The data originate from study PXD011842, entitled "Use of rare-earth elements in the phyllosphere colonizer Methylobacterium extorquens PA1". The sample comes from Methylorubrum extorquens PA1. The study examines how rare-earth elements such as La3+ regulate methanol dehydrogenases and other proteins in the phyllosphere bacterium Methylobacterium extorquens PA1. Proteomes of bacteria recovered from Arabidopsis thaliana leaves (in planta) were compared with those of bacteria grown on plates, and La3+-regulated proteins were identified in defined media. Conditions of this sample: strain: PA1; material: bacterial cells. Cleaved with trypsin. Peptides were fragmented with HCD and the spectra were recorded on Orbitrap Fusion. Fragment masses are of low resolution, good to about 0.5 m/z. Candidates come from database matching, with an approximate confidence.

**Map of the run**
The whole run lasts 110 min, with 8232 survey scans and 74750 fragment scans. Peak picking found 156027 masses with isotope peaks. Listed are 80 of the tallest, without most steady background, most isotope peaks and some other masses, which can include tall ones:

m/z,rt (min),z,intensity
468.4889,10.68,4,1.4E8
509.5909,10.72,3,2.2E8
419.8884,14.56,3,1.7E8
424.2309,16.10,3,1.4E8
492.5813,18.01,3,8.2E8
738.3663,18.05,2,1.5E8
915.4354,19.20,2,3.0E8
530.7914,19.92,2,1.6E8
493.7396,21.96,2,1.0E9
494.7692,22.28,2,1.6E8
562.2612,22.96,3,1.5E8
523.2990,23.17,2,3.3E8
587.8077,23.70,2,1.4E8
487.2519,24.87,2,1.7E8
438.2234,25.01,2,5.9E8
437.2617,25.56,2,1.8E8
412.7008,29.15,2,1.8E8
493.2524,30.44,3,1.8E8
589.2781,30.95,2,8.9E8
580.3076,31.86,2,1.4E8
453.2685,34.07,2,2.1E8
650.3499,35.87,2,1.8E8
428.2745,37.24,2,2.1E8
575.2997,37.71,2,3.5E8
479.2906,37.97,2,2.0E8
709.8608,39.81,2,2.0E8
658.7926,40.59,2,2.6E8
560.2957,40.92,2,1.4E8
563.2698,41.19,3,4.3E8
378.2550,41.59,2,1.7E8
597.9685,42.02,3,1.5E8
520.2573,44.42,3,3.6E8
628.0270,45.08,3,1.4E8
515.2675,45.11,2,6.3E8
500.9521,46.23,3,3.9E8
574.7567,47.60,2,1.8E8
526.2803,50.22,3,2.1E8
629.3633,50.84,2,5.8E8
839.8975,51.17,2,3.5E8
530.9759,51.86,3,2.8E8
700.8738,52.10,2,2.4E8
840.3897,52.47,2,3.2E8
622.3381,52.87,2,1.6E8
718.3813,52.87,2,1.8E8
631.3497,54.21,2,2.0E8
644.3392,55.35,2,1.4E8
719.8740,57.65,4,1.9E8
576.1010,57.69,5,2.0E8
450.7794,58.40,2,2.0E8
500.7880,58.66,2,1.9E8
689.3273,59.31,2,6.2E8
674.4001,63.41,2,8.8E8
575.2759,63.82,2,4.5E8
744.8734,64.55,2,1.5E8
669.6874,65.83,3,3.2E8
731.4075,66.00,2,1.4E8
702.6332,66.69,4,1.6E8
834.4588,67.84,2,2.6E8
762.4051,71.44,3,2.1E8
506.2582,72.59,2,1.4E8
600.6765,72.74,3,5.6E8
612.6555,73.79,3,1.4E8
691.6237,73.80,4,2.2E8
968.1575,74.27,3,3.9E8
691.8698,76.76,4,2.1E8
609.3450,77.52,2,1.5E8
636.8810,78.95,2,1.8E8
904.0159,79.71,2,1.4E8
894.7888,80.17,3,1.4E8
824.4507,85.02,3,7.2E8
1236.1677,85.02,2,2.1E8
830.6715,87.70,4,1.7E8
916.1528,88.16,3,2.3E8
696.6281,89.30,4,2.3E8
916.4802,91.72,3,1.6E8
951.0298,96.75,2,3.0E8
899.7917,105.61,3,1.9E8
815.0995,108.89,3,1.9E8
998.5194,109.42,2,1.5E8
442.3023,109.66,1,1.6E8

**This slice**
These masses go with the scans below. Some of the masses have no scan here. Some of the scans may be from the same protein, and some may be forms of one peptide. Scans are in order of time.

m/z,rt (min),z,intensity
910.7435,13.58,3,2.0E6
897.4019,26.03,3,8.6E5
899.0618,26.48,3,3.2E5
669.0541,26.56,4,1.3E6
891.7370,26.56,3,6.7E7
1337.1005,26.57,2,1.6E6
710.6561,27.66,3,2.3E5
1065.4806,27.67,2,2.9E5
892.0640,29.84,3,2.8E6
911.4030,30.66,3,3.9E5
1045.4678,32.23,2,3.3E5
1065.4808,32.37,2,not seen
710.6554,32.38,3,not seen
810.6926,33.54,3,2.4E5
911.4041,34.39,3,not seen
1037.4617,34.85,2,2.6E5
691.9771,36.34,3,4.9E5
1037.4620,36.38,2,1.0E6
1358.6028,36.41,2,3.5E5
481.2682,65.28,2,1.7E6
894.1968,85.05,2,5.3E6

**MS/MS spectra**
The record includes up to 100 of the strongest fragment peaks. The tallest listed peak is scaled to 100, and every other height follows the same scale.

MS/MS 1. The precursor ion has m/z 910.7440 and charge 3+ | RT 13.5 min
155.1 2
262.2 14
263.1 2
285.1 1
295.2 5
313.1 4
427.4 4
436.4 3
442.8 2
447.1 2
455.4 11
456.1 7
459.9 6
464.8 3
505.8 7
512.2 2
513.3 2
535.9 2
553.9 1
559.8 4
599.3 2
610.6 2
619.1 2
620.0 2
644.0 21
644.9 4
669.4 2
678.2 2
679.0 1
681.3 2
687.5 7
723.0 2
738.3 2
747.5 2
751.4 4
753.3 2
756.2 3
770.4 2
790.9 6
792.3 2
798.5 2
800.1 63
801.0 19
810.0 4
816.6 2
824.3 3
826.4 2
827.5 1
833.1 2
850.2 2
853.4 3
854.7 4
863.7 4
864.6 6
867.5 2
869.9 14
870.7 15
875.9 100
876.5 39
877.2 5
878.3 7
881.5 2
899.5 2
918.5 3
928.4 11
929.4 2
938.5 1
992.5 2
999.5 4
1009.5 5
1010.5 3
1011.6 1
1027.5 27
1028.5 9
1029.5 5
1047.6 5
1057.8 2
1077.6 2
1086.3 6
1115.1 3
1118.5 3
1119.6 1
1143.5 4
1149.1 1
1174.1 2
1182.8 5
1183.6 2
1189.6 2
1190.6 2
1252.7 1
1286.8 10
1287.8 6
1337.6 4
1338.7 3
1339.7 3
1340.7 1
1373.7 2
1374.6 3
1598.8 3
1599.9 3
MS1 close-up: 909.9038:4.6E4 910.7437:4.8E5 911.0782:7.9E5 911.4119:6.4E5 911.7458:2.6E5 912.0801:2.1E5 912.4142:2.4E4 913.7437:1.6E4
Ion assignments:
y2: 262.2
y8++: 459.9
b7-H2O: 599.3
b15++ or y12++: 644.0
y6: 747.5
y15++: 751.4
y16++: 800.1
y18-NH3++: 869.9
y18++: 878.3
y8: 918.5
y19++: 928.4
y9: 1047.6
y22++: 1057.8
y23++: 1086.3
y10: 1118.5
y10 M+1: 1119.6
y25++: 1143.5
y12: 1286.8
y12 M+1: 1287.8
b16-H2O: 1339.7
b16-H2O M+1: 1340.7
y13: 1373.7
y16: 1598.8
y16 M+1: 1599.9
Proposed sequence: [Carbamidomethyl]-AGEMGGGSGNTGVPGASPAAEGNKNQDSR
P(correct): 60%

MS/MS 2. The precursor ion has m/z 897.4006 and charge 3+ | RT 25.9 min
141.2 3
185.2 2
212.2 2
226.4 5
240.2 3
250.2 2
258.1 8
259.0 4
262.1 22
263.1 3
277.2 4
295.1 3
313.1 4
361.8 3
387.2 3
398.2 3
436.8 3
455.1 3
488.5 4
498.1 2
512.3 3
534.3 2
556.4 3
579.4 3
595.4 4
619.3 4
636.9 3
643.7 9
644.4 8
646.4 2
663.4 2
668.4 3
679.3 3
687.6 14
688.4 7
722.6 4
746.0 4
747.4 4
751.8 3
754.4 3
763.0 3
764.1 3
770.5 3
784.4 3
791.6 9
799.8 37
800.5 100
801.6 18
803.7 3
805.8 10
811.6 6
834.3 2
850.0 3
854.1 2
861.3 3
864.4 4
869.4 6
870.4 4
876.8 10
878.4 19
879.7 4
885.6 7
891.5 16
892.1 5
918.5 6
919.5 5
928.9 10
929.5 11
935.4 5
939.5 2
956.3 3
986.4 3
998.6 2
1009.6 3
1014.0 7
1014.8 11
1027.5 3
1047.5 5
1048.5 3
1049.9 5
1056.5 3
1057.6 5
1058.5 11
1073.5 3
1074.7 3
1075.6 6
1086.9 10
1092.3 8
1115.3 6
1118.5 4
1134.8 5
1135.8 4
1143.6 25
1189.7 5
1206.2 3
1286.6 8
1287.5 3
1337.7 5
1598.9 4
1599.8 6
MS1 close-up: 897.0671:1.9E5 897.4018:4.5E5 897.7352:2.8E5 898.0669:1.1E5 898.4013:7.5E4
Ion assignments:
b3-H2O: 240.2
b3: 258.1
y2: 262.1
b4-H2O: 387.2
y5: 619.3
y12++: 643.7
b8: 663.4
y13++: 687.6
y6: 747.4
y16++: 799.8
y26-H2O+++ or y26-NH3+++: 805.8
b10: 834.3
y7: 861.3
y18++: 878.4
prec-H2O+++: 891.5
y8: 918.5
y19++: 928.9
b11: 935.4
y21++: 1014.0
y9: 1047.5
y9 M+1: 1048.5
y22++: 1057.6
b13-H2O: 1073.5
y10: 1118.5
y11: 1189.7
y12: 1286.6
y12 M+1: 1287.5
y16: 1598.9
Proposed sequence: AGEM[Oxidation]GGGSGNTGVPGASPAAEGNKNQDSR with an M+1 precursor
P(correct): 40%

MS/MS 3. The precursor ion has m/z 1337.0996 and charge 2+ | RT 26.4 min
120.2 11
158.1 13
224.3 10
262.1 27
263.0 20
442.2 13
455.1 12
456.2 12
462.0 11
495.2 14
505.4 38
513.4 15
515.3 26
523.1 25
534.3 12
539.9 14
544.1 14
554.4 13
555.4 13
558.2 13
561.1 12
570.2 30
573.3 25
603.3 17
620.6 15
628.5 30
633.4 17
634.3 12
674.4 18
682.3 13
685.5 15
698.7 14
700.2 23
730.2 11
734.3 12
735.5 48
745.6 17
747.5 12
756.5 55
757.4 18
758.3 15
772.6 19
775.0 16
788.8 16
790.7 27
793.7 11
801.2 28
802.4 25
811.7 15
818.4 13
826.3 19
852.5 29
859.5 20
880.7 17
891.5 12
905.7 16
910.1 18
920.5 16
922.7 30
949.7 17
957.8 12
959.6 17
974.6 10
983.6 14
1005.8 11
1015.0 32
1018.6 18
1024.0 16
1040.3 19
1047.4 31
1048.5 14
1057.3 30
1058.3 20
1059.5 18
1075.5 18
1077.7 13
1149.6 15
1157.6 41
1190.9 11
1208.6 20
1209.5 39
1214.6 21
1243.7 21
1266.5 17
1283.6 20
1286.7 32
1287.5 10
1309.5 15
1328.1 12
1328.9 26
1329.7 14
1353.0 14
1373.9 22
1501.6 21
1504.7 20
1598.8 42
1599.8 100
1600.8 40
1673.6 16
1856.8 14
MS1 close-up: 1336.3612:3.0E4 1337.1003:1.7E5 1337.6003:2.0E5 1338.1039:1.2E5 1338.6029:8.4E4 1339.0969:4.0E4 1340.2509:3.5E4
Ion assignments:
y1-NH3: 158.1
y2: 262.1
y4: 505.4
y6: 747.5
b10: 818.4
a11: 891.5
y9: 1047.4
y9 M+1: 1048.5
y22++ or b13-H2O: 1057.3
b13: 1075.5
y26++: 1208.6
b16-NH3: 1283.6
y12: 1286.7
y12 M+1: 1287.5
prec-H2O++: 1328.1
y15: 1501.6
y16: 1598.8
Proposed sequence: AGEMGGGSGNTGVPGASPAAEGNKNQDSR
P(correct): 90%

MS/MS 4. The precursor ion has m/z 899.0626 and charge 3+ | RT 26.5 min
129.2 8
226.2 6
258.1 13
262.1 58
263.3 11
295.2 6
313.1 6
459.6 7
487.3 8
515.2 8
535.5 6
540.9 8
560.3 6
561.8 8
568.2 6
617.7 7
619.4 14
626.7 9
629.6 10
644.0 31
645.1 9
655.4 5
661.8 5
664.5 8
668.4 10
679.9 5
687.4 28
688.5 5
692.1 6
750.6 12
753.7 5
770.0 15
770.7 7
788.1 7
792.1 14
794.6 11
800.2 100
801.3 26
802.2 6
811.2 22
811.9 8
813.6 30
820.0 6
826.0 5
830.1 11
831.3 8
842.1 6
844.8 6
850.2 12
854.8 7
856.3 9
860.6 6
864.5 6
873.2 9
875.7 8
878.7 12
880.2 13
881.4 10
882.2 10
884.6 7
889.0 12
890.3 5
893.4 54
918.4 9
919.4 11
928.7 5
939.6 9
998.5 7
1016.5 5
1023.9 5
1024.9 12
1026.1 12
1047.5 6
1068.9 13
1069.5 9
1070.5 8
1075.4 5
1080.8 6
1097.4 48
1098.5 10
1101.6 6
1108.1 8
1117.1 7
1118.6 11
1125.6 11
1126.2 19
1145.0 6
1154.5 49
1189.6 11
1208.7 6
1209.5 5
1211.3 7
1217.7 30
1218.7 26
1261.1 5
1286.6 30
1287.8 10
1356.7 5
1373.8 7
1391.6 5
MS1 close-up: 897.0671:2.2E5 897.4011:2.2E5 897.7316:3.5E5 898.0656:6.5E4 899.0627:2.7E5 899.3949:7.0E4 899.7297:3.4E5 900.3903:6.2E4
Ion assignments: no assignments
Proposed sequence: no confident match

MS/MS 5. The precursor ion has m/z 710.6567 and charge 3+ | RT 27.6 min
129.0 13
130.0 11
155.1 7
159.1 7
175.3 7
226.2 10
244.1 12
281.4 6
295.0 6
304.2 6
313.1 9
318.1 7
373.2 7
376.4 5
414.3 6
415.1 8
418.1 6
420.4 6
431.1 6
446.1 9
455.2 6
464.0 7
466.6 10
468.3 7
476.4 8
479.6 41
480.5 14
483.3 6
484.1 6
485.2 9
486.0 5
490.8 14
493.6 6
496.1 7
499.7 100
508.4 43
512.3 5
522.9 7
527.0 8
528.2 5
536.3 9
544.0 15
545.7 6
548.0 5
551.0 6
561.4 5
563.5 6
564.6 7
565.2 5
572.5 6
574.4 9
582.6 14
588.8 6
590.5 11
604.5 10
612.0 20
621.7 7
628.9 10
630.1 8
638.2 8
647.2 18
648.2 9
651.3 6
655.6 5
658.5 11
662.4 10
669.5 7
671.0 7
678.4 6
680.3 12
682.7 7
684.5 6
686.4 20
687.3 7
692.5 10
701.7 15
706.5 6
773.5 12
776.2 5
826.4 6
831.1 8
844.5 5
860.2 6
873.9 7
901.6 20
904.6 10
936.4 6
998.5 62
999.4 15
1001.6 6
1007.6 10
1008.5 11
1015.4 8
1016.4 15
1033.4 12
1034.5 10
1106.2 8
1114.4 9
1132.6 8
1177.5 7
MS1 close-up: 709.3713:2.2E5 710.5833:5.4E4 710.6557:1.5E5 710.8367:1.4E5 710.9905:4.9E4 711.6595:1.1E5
Ion assignments: no assignments
Proposed sequence: no confident match

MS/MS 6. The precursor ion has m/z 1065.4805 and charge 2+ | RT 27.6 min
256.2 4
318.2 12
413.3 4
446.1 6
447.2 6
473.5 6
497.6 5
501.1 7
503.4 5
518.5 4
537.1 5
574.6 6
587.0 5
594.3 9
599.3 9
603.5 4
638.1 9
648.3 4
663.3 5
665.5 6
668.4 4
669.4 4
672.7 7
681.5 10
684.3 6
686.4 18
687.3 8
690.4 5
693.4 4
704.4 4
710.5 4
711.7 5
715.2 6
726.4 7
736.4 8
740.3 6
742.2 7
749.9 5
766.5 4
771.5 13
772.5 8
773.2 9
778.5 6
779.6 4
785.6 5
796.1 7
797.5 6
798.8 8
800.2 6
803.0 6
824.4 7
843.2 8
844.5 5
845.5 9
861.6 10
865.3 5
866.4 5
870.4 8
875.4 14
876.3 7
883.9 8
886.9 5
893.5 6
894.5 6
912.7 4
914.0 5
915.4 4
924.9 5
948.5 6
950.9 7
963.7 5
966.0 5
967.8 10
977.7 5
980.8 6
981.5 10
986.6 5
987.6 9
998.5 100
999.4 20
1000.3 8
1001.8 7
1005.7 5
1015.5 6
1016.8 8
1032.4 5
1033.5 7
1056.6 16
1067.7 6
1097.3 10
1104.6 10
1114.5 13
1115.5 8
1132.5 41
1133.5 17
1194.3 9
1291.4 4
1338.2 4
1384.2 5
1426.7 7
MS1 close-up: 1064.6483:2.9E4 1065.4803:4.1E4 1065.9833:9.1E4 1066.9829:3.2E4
Ion assignments:
y3: 318.2
b4: 446.1
y5: 518.5
b7-H2O: 599.3
y7-H2O: 668.4
y7-NH3: 669.4
y7: 686.4
y7 M+1: 687.3
b8: 704.4
y8: 773.2
y20++: 843.2
y9: 844.5
b10: 875.4
b10 M+1: 876.3
a11: 948.5
y11-NH3: 981.5
y11: 998.5
y11 M+1: 999.4
b12-H2O: 1015.5
b12: 1033.5
prec-H2O++: 1056.6
a13: 1104.6
b13-H2O: 1114.5
b13: 1132.5
b13 M+1: 1133.5
Proposed sequence: [Carbamidomethyl]-AGEMGGGSGNTGVPGASPAAEGNK
P(correct): 60%

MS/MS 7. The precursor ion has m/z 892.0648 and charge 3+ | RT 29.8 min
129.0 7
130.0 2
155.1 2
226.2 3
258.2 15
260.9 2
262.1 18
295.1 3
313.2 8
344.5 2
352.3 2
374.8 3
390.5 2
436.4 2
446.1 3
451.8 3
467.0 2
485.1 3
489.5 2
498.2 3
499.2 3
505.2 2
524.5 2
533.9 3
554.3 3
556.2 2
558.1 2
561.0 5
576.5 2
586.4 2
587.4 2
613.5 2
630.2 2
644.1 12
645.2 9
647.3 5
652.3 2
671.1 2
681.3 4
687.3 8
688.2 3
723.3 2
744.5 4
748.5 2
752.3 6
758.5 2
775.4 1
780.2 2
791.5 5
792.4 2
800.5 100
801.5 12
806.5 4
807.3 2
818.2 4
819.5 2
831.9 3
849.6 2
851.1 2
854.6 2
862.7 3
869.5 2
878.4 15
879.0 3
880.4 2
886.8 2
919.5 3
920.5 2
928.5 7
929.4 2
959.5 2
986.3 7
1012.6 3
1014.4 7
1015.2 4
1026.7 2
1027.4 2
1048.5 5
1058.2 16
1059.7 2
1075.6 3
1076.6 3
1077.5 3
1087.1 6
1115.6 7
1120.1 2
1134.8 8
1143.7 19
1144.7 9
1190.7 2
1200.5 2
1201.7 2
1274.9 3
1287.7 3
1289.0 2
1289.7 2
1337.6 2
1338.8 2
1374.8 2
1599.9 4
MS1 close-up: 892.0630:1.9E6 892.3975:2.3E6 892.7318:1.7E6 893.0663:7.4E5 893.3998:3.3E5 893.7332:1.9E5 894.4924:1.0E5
Relative to scan 3, this peptide measures about 0.99 Da heavier. Recurring here: scan 3's b10, b13, y2 and y4.
Ion assignments:
b2: 129.0
b3: 258.2
y2: 262.1
y6++: 374.8
b5: 446.1
b6-H2O: 485.1
y4: 505.2
y12++: 644.1
b8: 647.3
y14++: 723.3
y16++: 800.5
b10: 818.2
y18++ or b21++: 878.4
y8: 919.5
y8 M+1: 920.5
y21++: 1014.4
y9: 1048.5
y22++: 1058.2
b13: 1075.6
y25++: 1143.7
y12: 1287.7
y16: 1599.9
Proposed sequence: AGEMGGGSGNTGVPGASPAAEGNKN[Deamidated]QDSR
P(correct): 85%
Alternative assignments: AGEMGGGSGNTGVPGASPAAEGN[Deamidated]KNQDSR (prob. 5%)

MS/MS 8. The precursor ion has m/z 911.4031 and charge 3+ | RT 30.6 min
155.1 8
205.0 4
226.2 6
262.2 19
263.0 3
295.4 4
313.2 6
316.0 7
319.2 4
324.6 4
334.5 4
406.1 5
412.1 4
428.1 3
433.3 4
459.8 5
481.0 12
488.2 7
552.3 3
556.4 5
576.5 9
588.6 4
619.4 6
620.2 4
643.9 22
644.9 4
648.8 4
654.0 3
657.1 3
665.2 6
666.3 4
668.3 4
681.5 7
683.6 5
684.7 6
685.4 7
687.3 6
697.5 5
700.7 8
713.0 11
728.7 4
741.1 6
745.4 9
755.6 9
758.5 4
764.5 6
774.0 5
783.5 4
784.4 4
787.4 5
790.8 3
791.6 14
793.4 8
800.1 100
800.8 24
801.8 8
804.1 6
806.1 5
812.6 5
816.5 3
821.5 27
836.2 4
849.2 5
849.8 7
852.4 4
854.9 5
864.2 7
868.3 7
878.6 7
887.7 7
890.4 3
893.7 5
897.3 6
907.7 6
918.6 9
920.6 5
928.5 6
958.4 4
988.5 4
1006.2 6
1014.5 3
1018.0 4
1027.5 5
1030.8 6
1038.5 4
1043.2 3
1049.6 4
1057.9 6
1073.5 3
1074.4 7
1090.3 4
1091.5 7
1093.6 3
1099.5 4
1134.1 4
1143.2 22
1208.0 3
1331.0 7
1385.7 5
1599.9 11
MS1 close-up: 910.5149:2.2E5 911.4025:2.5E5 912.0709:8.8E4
Ion assignments:
y2: 262.2
y12++: 643.9
b9-H2O: 745.4
y16++: 800.1
y8: 918.6
y19++: 928.5
y25++: 1143.2
Proposed sequence: [Carbamyl]-AGEM[Oxidation]GGGSGNTGVPGASPAAEGNKNQDSR
P(correct): 30%

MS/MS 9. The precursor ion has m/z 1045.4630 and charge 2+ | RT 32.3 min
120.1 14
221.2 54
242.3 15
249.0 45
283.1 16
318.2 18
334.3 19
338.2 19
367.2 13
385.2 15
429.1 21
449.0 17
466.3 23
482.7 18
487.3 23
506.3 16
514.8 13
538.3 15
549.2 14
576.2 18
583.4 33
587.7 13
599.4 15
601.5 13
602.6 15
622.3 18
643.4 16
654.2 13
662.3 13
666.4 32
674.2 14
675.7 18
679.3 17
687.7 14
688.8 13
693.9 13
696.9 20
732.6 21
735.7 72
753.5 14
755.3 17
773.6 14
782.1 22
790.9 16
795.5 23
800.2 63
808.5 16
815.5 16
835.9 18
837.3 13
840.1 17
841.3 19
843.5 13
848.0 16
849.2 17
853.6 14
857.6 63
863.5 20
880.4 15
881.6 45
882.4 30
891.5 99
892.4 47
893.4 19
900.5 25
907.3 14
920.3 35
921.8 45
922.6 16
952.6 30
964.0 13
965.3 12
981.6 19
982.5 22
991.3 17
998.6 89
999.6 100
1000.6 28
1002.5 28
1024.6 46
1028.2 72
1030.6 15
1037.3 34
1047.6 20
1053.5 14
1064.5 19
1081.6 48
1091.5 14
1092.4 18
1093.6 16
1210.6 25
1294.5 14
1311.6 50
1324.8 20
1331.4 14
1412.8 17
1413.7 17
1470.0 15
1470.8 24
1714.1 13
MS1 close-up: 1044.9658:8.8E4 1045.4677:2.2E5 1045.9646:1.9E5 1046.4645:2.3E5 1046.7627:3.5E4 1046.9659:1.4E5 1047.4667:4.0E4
Ion assignments:
y3: 318.2
y4-H2O: 429.1
y12++: 549.2
b7: 576.2
y8-H2O: 755.3
y8: 773.6
y20++: 843.5
y11: 998.6
prec-NH3++: 1037.3
b13: 1092.4
Proposed sequence: AGEM[Oxidation]GGGSGN[Deamidated]TGVPGASPAAEGNK
P(correct): 20%
Alternative assignments: AGEM[Oxidation]GGGSGNTGVPGASPAAEGNK with an M+1 precursor (prob. 10%)

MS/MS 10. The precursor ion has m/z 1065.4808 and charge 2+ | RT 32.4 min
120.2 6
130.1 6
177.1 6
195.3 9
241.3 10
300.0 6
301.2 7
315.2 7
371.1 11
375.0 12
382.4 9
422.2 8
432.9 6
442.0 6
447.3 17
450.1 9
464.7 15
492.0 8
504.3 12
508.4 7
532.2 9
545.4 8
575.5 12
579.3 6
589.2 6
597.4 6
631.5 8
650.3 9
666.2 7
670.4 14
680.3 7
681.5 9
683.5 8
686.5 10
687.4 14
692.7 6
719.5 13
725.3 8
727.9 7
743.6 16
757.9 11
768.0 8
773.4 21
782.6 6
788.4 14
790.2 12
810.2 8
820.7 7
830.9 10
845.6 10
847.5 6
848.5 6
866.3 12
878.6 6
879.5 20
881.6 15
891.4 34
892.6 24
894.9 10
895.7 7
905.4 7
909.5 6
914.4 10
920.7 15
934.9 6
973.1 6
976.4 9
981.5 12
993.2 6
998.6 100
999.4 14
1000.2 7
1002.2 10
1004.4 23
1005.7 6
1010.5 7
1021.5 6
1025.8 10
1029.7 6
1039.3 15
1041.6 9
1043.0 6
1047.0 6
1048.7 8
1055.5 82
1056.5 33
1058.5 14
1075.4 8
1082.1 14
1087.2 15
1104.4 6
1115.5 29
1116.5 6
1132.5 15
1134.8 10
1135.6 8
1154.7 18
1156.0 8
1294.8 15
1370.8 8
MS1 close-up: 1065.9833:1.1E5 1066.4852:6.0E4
Ion assignments:
y1-NH3: 130.1
y3-NH3: 301.2
b3: 315.2
y4: 447.3
a6: 532.2
y7: 686.5
y8: 773.4
y22++: 973.1
b11: 976.4
y11-NH3: 981.5
y11: 998.6
y11 M+1: 999.4
a13: 1104.4
b13-NH3: 1115.5
b13-NH3 M+1: 1116.5
b13: 1132.5
y13: 1154.7
Proposed sequence: [Carbamidomethyl]-AGEMGGGSGNTGVPGASPAAEGNK
P(correct): 25%

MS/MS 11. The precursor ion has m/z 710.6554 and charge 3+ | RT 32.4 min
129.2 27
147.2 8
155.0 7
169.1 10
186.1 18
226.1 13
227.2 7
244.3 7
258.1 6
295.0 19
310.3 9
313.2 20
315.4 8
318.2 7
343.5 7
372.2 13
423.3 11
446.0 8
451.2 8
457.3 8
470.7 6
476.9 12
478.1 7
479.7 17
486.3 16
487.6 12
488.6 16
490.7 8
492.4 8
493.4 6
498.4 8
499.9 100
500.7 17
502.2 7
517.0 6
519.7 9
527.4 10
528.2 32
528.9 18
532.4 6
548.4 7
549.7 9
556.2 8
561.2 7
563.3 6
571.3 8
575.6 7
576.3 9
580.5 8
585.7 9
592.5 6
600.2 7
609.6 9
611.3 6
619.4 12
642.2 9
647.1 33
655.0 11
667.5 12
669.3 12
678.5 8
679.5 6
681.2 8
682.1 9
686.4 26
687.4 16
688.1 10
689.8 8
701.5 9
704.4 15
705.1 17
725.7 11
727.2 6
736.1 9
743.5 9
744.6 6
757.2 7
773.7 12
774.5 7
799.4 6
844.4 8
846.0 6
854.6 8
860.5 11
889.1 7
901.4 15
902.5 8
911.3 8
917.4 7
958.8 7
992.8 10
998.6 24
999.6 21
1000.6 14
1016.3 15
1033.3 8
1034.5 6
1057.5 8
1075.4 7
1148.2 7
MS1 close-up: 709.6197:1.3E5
Ion assignments:
b1 or y1-H2O: 129.2
y1: 147.2
b2: 186.1
y2-NH3: 244.3
b3: 315.4
y3: 318.2
y11++: 499.9
y12++: 549.7
y6-H2O: 571.3
y7: 686.4
b8: 704.4
y8: 773.7
y8 M+1: 774.5
y9: 844.4
y10: 901.4
y10 M+1: 902.5
b23++ or y23-H2O++: 992.8
y11: 998.6
b12: 1033.3
Proposed sequence: [Carbamidomethyl]-AGEMGGGSGNTGVPGASPAAEGNK
P(correct): 75%

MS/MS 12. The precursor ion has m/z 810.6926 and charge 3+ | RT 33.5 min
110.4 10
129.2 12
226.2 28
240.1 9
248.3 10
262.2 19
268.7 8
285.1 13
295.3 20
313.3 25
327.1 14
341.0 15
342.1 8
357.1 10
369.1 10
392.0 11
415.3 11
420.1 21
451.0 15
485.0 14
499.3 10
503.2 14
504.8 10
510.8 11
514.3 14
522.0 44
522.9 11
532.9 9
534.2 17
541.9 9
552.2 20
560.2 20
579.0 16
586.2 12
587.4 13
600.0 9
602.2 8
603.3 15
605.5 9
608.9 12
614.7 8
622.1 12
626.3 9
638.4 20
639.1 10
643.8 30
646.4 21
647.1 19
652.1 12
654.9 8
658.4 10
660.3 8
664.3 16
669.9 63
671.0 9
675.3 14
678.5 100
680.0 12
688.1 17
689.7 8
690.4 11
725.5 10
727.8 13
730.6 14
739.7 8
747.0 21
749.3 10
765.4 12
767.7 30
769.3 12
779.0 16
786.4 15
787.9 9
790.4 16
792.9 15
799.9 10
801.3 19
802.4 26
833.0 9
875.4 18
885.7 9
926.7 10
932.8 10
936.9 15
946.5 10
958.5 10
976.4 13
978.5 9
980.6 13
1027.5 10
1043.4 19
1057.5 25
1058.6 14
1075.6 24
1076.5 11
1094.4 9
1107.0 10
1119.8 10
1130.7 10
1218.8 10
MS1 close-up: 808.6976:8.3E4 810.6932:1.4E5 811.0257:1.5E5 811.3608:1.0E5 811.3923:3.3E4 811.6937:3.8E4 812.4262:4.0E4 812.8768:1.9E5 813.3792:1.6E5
Relative to scan 7, the neutral mass is about 244.12 Da lighter. Shifted by that mass, divided by the ion's charge: scan 7's y8 to 675.3 (y6 here), y12 to 1043.4 (y10 here), y12++ to 522.0 (y10++ here), y16++ to 678.5 (y14++ here).
Ion assignments:
y2: 262.2
b6: 503.2
y10++: 522.0
b7: 560.2
y6: 675.3
y14++: 678.5
y15++: 727.8
a10: 790.4
b10-NH3: 801.3
y8: 875.4
y9: 946.5
b12: 976.4
y10: 1043.4
b13-H2O: 1057.5
b13-H2O M+1: 1058.6
Proposed sequence: AGEMGGGSGNTGVPGASPAAEGNKNQD
P(correct): 99%

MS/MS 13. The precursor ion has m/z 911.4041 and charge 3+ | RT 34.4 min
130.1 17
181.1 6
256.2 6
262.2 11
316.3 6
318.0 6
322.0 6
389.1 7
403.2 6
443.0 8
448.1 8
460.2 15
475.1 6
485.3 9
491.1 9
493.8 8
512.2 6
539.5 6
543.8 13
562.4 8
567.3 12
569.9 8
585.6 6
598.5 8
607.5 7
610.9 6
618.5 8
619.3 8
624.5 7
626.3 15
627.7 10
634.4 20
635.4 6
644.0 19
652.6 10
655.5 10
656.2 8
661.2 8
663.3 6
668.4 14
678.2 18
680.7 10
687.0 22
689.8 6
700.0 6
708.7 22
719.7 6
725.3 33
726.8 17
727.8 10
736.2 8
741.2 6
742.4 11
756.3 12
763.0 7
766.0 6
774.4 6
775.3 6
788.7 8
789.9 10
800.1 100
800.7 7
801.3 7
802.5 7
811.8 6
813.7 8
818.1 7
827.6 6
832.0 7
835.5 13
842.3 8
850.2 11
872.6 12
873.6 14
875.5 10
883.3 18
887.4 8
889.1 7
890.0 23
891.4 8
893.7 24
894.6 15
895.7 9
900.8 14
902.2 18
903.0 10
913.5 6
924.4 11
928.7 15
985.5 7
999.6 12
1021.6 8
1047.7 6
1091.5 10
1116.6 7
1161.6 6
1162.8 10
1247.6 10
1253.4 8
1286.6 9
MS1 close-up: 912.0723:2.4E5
Ion assignments:
y2: 262.2
b4: 448.1
b6: 562.4
y12++: 644.0
b16++: 680.7
y16++: 800.1
y28+++: 873.6
y19++: 928.7
y20++: 985.5
y9: 1047.7
y12: 1286.6
Proposed sequence: [Carbamyl]-AGEM[Oxidation]GGGSGNTGVPGASPAAEGNKNQDSR
P(correct): 35%

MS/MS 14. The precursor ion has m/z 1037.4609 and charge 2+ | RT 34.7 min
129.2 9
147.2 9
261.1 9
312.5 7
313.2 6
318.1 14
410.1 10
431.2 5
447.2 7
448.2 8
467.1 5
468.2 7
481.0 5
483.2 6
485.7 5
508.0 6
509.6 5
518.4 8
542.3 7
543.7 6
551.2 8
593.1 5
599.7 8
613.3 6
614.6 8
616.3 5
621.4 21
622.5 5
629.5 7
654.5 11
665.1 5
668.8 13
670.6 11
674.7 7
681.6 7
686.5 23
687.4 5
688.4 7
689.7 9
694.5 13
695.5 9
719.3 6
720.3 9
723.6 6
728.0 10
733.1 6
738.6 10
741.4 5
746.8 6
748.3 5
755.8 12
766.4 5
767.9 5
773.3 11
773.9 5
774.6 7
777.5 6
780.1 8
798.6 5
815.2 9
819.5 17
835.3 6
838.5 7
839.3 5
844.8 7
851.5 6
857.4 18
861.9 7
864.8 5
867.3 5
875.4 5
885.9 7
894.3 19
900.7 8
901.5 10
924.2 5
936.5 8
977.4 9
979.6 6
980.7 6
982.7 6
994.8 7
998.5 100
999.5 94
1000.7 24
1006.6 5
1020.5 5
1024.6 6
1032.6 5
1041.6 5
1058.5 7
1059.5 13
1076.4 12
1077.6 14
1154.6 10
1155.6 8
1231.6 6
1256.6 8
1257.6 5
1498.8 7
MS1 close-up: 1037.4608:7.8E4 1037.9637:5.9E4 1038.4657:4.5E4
Ion assignments:
b2 or y1-H2O: 129.2
y1: 147.2
y2: 261.1
y3: 318.1
y4: 447.2
y5: 518.4
b7-H2O: 542.3
y7: 686.5
y7 M+1: 687.4
y8: 773.3
y19++: 815.2
b10: 819.5
y10: 901.5
b12: 977.4
y11: 998.5
b13-H2O: 1058.5
b13-NH3: 1059.5
b13: 1076.4
y13: 1154.6
Proposed sequence: AGEMGGGSGN[Deamidated]TGVPGASPAAEGNK
P(correct): 85%

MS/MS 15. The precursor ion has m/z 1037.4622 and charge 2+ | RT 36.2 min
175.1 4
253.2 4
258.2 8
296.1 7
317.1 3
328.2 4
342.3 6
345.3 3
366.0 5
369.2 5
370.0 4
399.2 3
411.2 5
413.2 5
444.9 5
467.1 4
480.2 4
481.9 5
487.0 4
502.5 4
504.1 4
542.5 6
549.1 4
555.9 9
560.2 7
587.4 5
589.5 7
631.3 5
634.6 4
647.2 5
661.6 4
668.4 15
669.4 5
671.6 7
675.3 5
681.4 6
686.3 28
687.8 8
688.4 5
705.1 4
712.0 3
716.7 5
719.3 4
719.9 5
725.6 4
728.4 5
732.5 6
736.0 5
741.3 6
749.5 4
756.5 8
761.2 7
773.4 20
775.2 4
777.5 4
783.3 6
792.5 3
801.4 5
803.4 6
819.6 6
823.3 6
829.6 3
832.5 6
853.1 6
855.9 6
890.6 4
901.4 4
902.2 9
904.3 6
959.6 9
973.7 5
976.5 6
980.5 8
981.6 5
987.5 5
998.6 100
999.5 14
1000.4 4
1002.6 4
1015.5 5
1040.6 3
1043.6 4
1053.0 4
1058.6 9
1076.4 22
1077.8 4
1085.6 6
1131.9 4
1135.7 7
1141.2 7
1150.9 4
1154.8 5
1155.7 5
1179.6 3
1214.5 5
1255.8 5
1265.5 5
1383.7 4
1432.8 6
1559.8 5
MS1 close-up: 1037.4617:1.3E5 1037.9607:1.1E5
Same precursor as scan 14. Shared peaks include scan 14's b13, y8, y10, y11 and y13.
Ion assignments:
b3: 258.2
b7: 560.2
y6: 589.5
b8: 647.2
y7-H2O: 668.4
y7 or b9-H2O: 686.3
y8-NH3: 756.5
y8: 773.4
b10-H2O: 801.4
y10: 901.4
b11-H2O: 902.2
b12-H2O: 959.6
y11: 998.6
y11 M+1: 999.5
b13-H2O: 1058.6
b13: 1076.4
y13: 1154.8
y14: 1255.8
Proposed sequence: AGEMGGGSGN[Deamidated]TGVPGASPAAEGNK
P(correct): 90%

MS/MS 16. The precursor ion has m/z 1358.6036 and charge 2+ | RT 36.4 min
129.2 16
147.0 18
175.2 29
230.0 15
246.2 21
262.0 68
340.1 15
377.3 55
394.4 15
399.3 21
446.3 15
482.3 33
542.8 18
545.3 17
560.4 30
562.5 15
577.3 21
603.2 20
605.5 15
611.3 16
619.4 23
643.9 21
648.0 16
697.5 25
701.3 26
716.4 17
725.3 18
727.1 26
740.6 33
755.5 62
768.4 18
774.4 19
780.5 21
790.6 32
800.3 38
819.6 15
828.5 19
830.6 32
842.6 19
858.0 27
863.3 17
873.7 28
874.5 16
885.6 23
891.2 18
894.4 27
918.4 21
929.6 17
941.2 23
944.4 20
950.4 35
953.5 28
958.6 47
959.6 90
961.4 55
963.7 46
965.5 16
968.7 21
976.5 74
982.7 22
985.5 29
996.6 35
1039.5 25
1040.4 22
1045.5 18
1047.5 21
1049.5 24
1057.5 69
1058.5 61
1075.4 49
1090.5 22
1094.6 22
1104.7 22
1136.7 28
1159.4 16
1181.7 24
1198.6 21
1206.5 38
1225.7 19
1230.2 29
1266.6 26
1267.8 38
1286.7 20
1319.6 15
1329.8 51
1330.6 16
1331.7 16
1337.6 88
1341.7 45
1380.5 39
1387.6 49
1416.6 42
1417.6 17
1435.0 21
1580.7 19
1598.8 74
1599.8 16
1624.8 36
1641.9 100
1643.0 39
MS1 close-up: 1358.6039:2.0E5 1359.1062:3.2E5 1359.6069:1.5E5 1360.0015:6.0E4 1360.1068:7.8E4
Against scan 3, this peptide measures about 43.01 Da heavier. Recurring here: that scan's b13 and y2. Moved by the same mass, divided by the ion's charge: that scan's y6 to 790.6, y9 to 1090.5, y12 to 1329.8, y16 to 1641.9, y26++ to 1230.2.
Ion assignments:
b2: 129.2
y1: 175.2
a3: 230.0
y2: 262.0
y3: 377.3
b5: 446.3
b7: 560.4
y5: 619.4
y6: 790.6
b10-H2O: 800.3
y8-NH3: 944.4
y19++: 950.4
y8: 961.4
b12: 976.5
a13: 1047.5
b13-H2O: 1057.5
b13: 1075.4
y9: 1090.5
y26++: 1230.2
y12: 1329.8
y12 M+1: 1330.6
b17: 1387.6
y13: 1416.6
y13 M+1: 1417.6
y16: 1641.9
y16 M+1: 1643.0
Proposed sequence: AGEMGGGSGNTGVPGASPAAEGNK[Carbamyl]NQDSR
P(correct): 90%

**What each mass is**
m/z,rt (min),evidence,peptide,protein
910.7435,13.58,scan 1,[Carbamidomethyl]-AGEMGGGSGNTGVPGASPAAEGNKNQDSR (uncertain),"Lipoprotein (A0AAX3WDE1), if the peptide is right"
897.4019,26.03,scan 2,AGEM[Oxidation]GGGSGNTGVPGASPAAEGNKNQDSR with an M+1 precursor (only a guess),"Lipoprotein (A0AAX3WDE1), if the peptide is right"
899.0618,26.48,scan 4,unknown,-
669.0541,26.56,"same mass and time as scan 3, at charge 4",AGEMGGGSGNTGVPGASPAAEGNKNQDSR,Lipoprotein (A0AAX3WDE1)
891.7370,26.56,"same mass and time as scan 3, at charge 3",AGEMGGGSGNTGVPGASPAAEGNKNQDSR,Lipoprotein (A0AAX3WDE1)
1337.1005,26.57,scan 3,AGEMGGGSGNTGVPGASPAAEGNKNQDSR,Lipoprotein (A0AAX3WDE1)
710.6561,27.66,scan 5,unknown,-
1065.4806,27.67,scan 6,[Carbamidomethyl]-AGEMGGGSGNTGVPGASPAAEGNK (uncertain),"Lipoprotein (A0AAX3WDE1), if the peptide is right"
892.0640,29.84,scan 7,AGEMGGGSGNTGVPGASPAAEGNKN[Deamidated]QDSR (site uncertain),Lipoprotein (A0AAX3WDE1)
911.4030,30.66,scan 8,[Carbamyl]-AGEM[Oxidation]GGGSGNTGVPGASPAAEGNKNQDSR (only a guess),"Lipoprotein (A0AAX3WDE1), if the peptide is right"
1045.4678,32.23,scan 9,AGEM[Oxidation]GGGSGN[Deamidated]TGVPGASPAAEGNK (only a guess),"Lipoprotein (A0AAX3WDE1), if the peptide is right"
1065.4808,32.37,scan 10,[Carbamidomethyl]-AGEMGGGSGNTGVPGASPAAEGNK (only a guess),"Lipoprotein (A0AAX3WDE1), if the peptide is right"
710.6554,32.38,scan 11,[Carbamidomethyl]-AGEMGGGSGNTGVPGASPAAEGNK (uncertain),"Lipoprotein (A0AAX3WDE1), if the peptide is right"
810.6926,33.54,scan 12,AGEMGGGSGNTGVPGASPAAEGNKNQD,Lipoprotein (A0AAX3WDE1)
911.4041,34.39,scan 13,[Carbamyl]-AGEM[Oxidation]GGGSGNTGVPGASPAAEGNKNQDSR (only a guess),"Lipoprotein (A0AAX3WDE1), if the peptide is right"
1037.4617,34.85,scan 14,AGEMGGGSGN[Deamidated]TGVPGASPAAEGNK,Lipoprotein (A0AAX3WDE1)
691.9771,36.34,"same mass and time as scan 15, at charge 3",AGEMGGGSGN[Deamidated]TGVPGASPAAEGNK,Lipoprotein (A0AAX3WDE1)
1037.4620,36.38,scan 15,AGEMGGGSGN[Deamidated]TGVPGASPAAEGNK,Lipoprotein (A0AAX3WDE1)
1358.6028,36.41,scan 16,AGEMGGGSGNTGVPGASPAAEGNK[Carbamyl]NQDSR,Lipoprotein (A0AAX3WDE1)
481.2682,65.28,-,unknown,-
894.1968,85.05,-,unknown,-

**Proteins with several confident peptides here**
- Scans 3, 7, 12, 14, 15 and 16: 3 peptides of Lipoprotein (KEC54_19145, A0AAX3WDE1, Methylorubrum extorquens). These scans cover residues 57-85 of its 92 residues. Scans 1, 2, 6, 8, 9, 10, 11 and 13 may belong here too.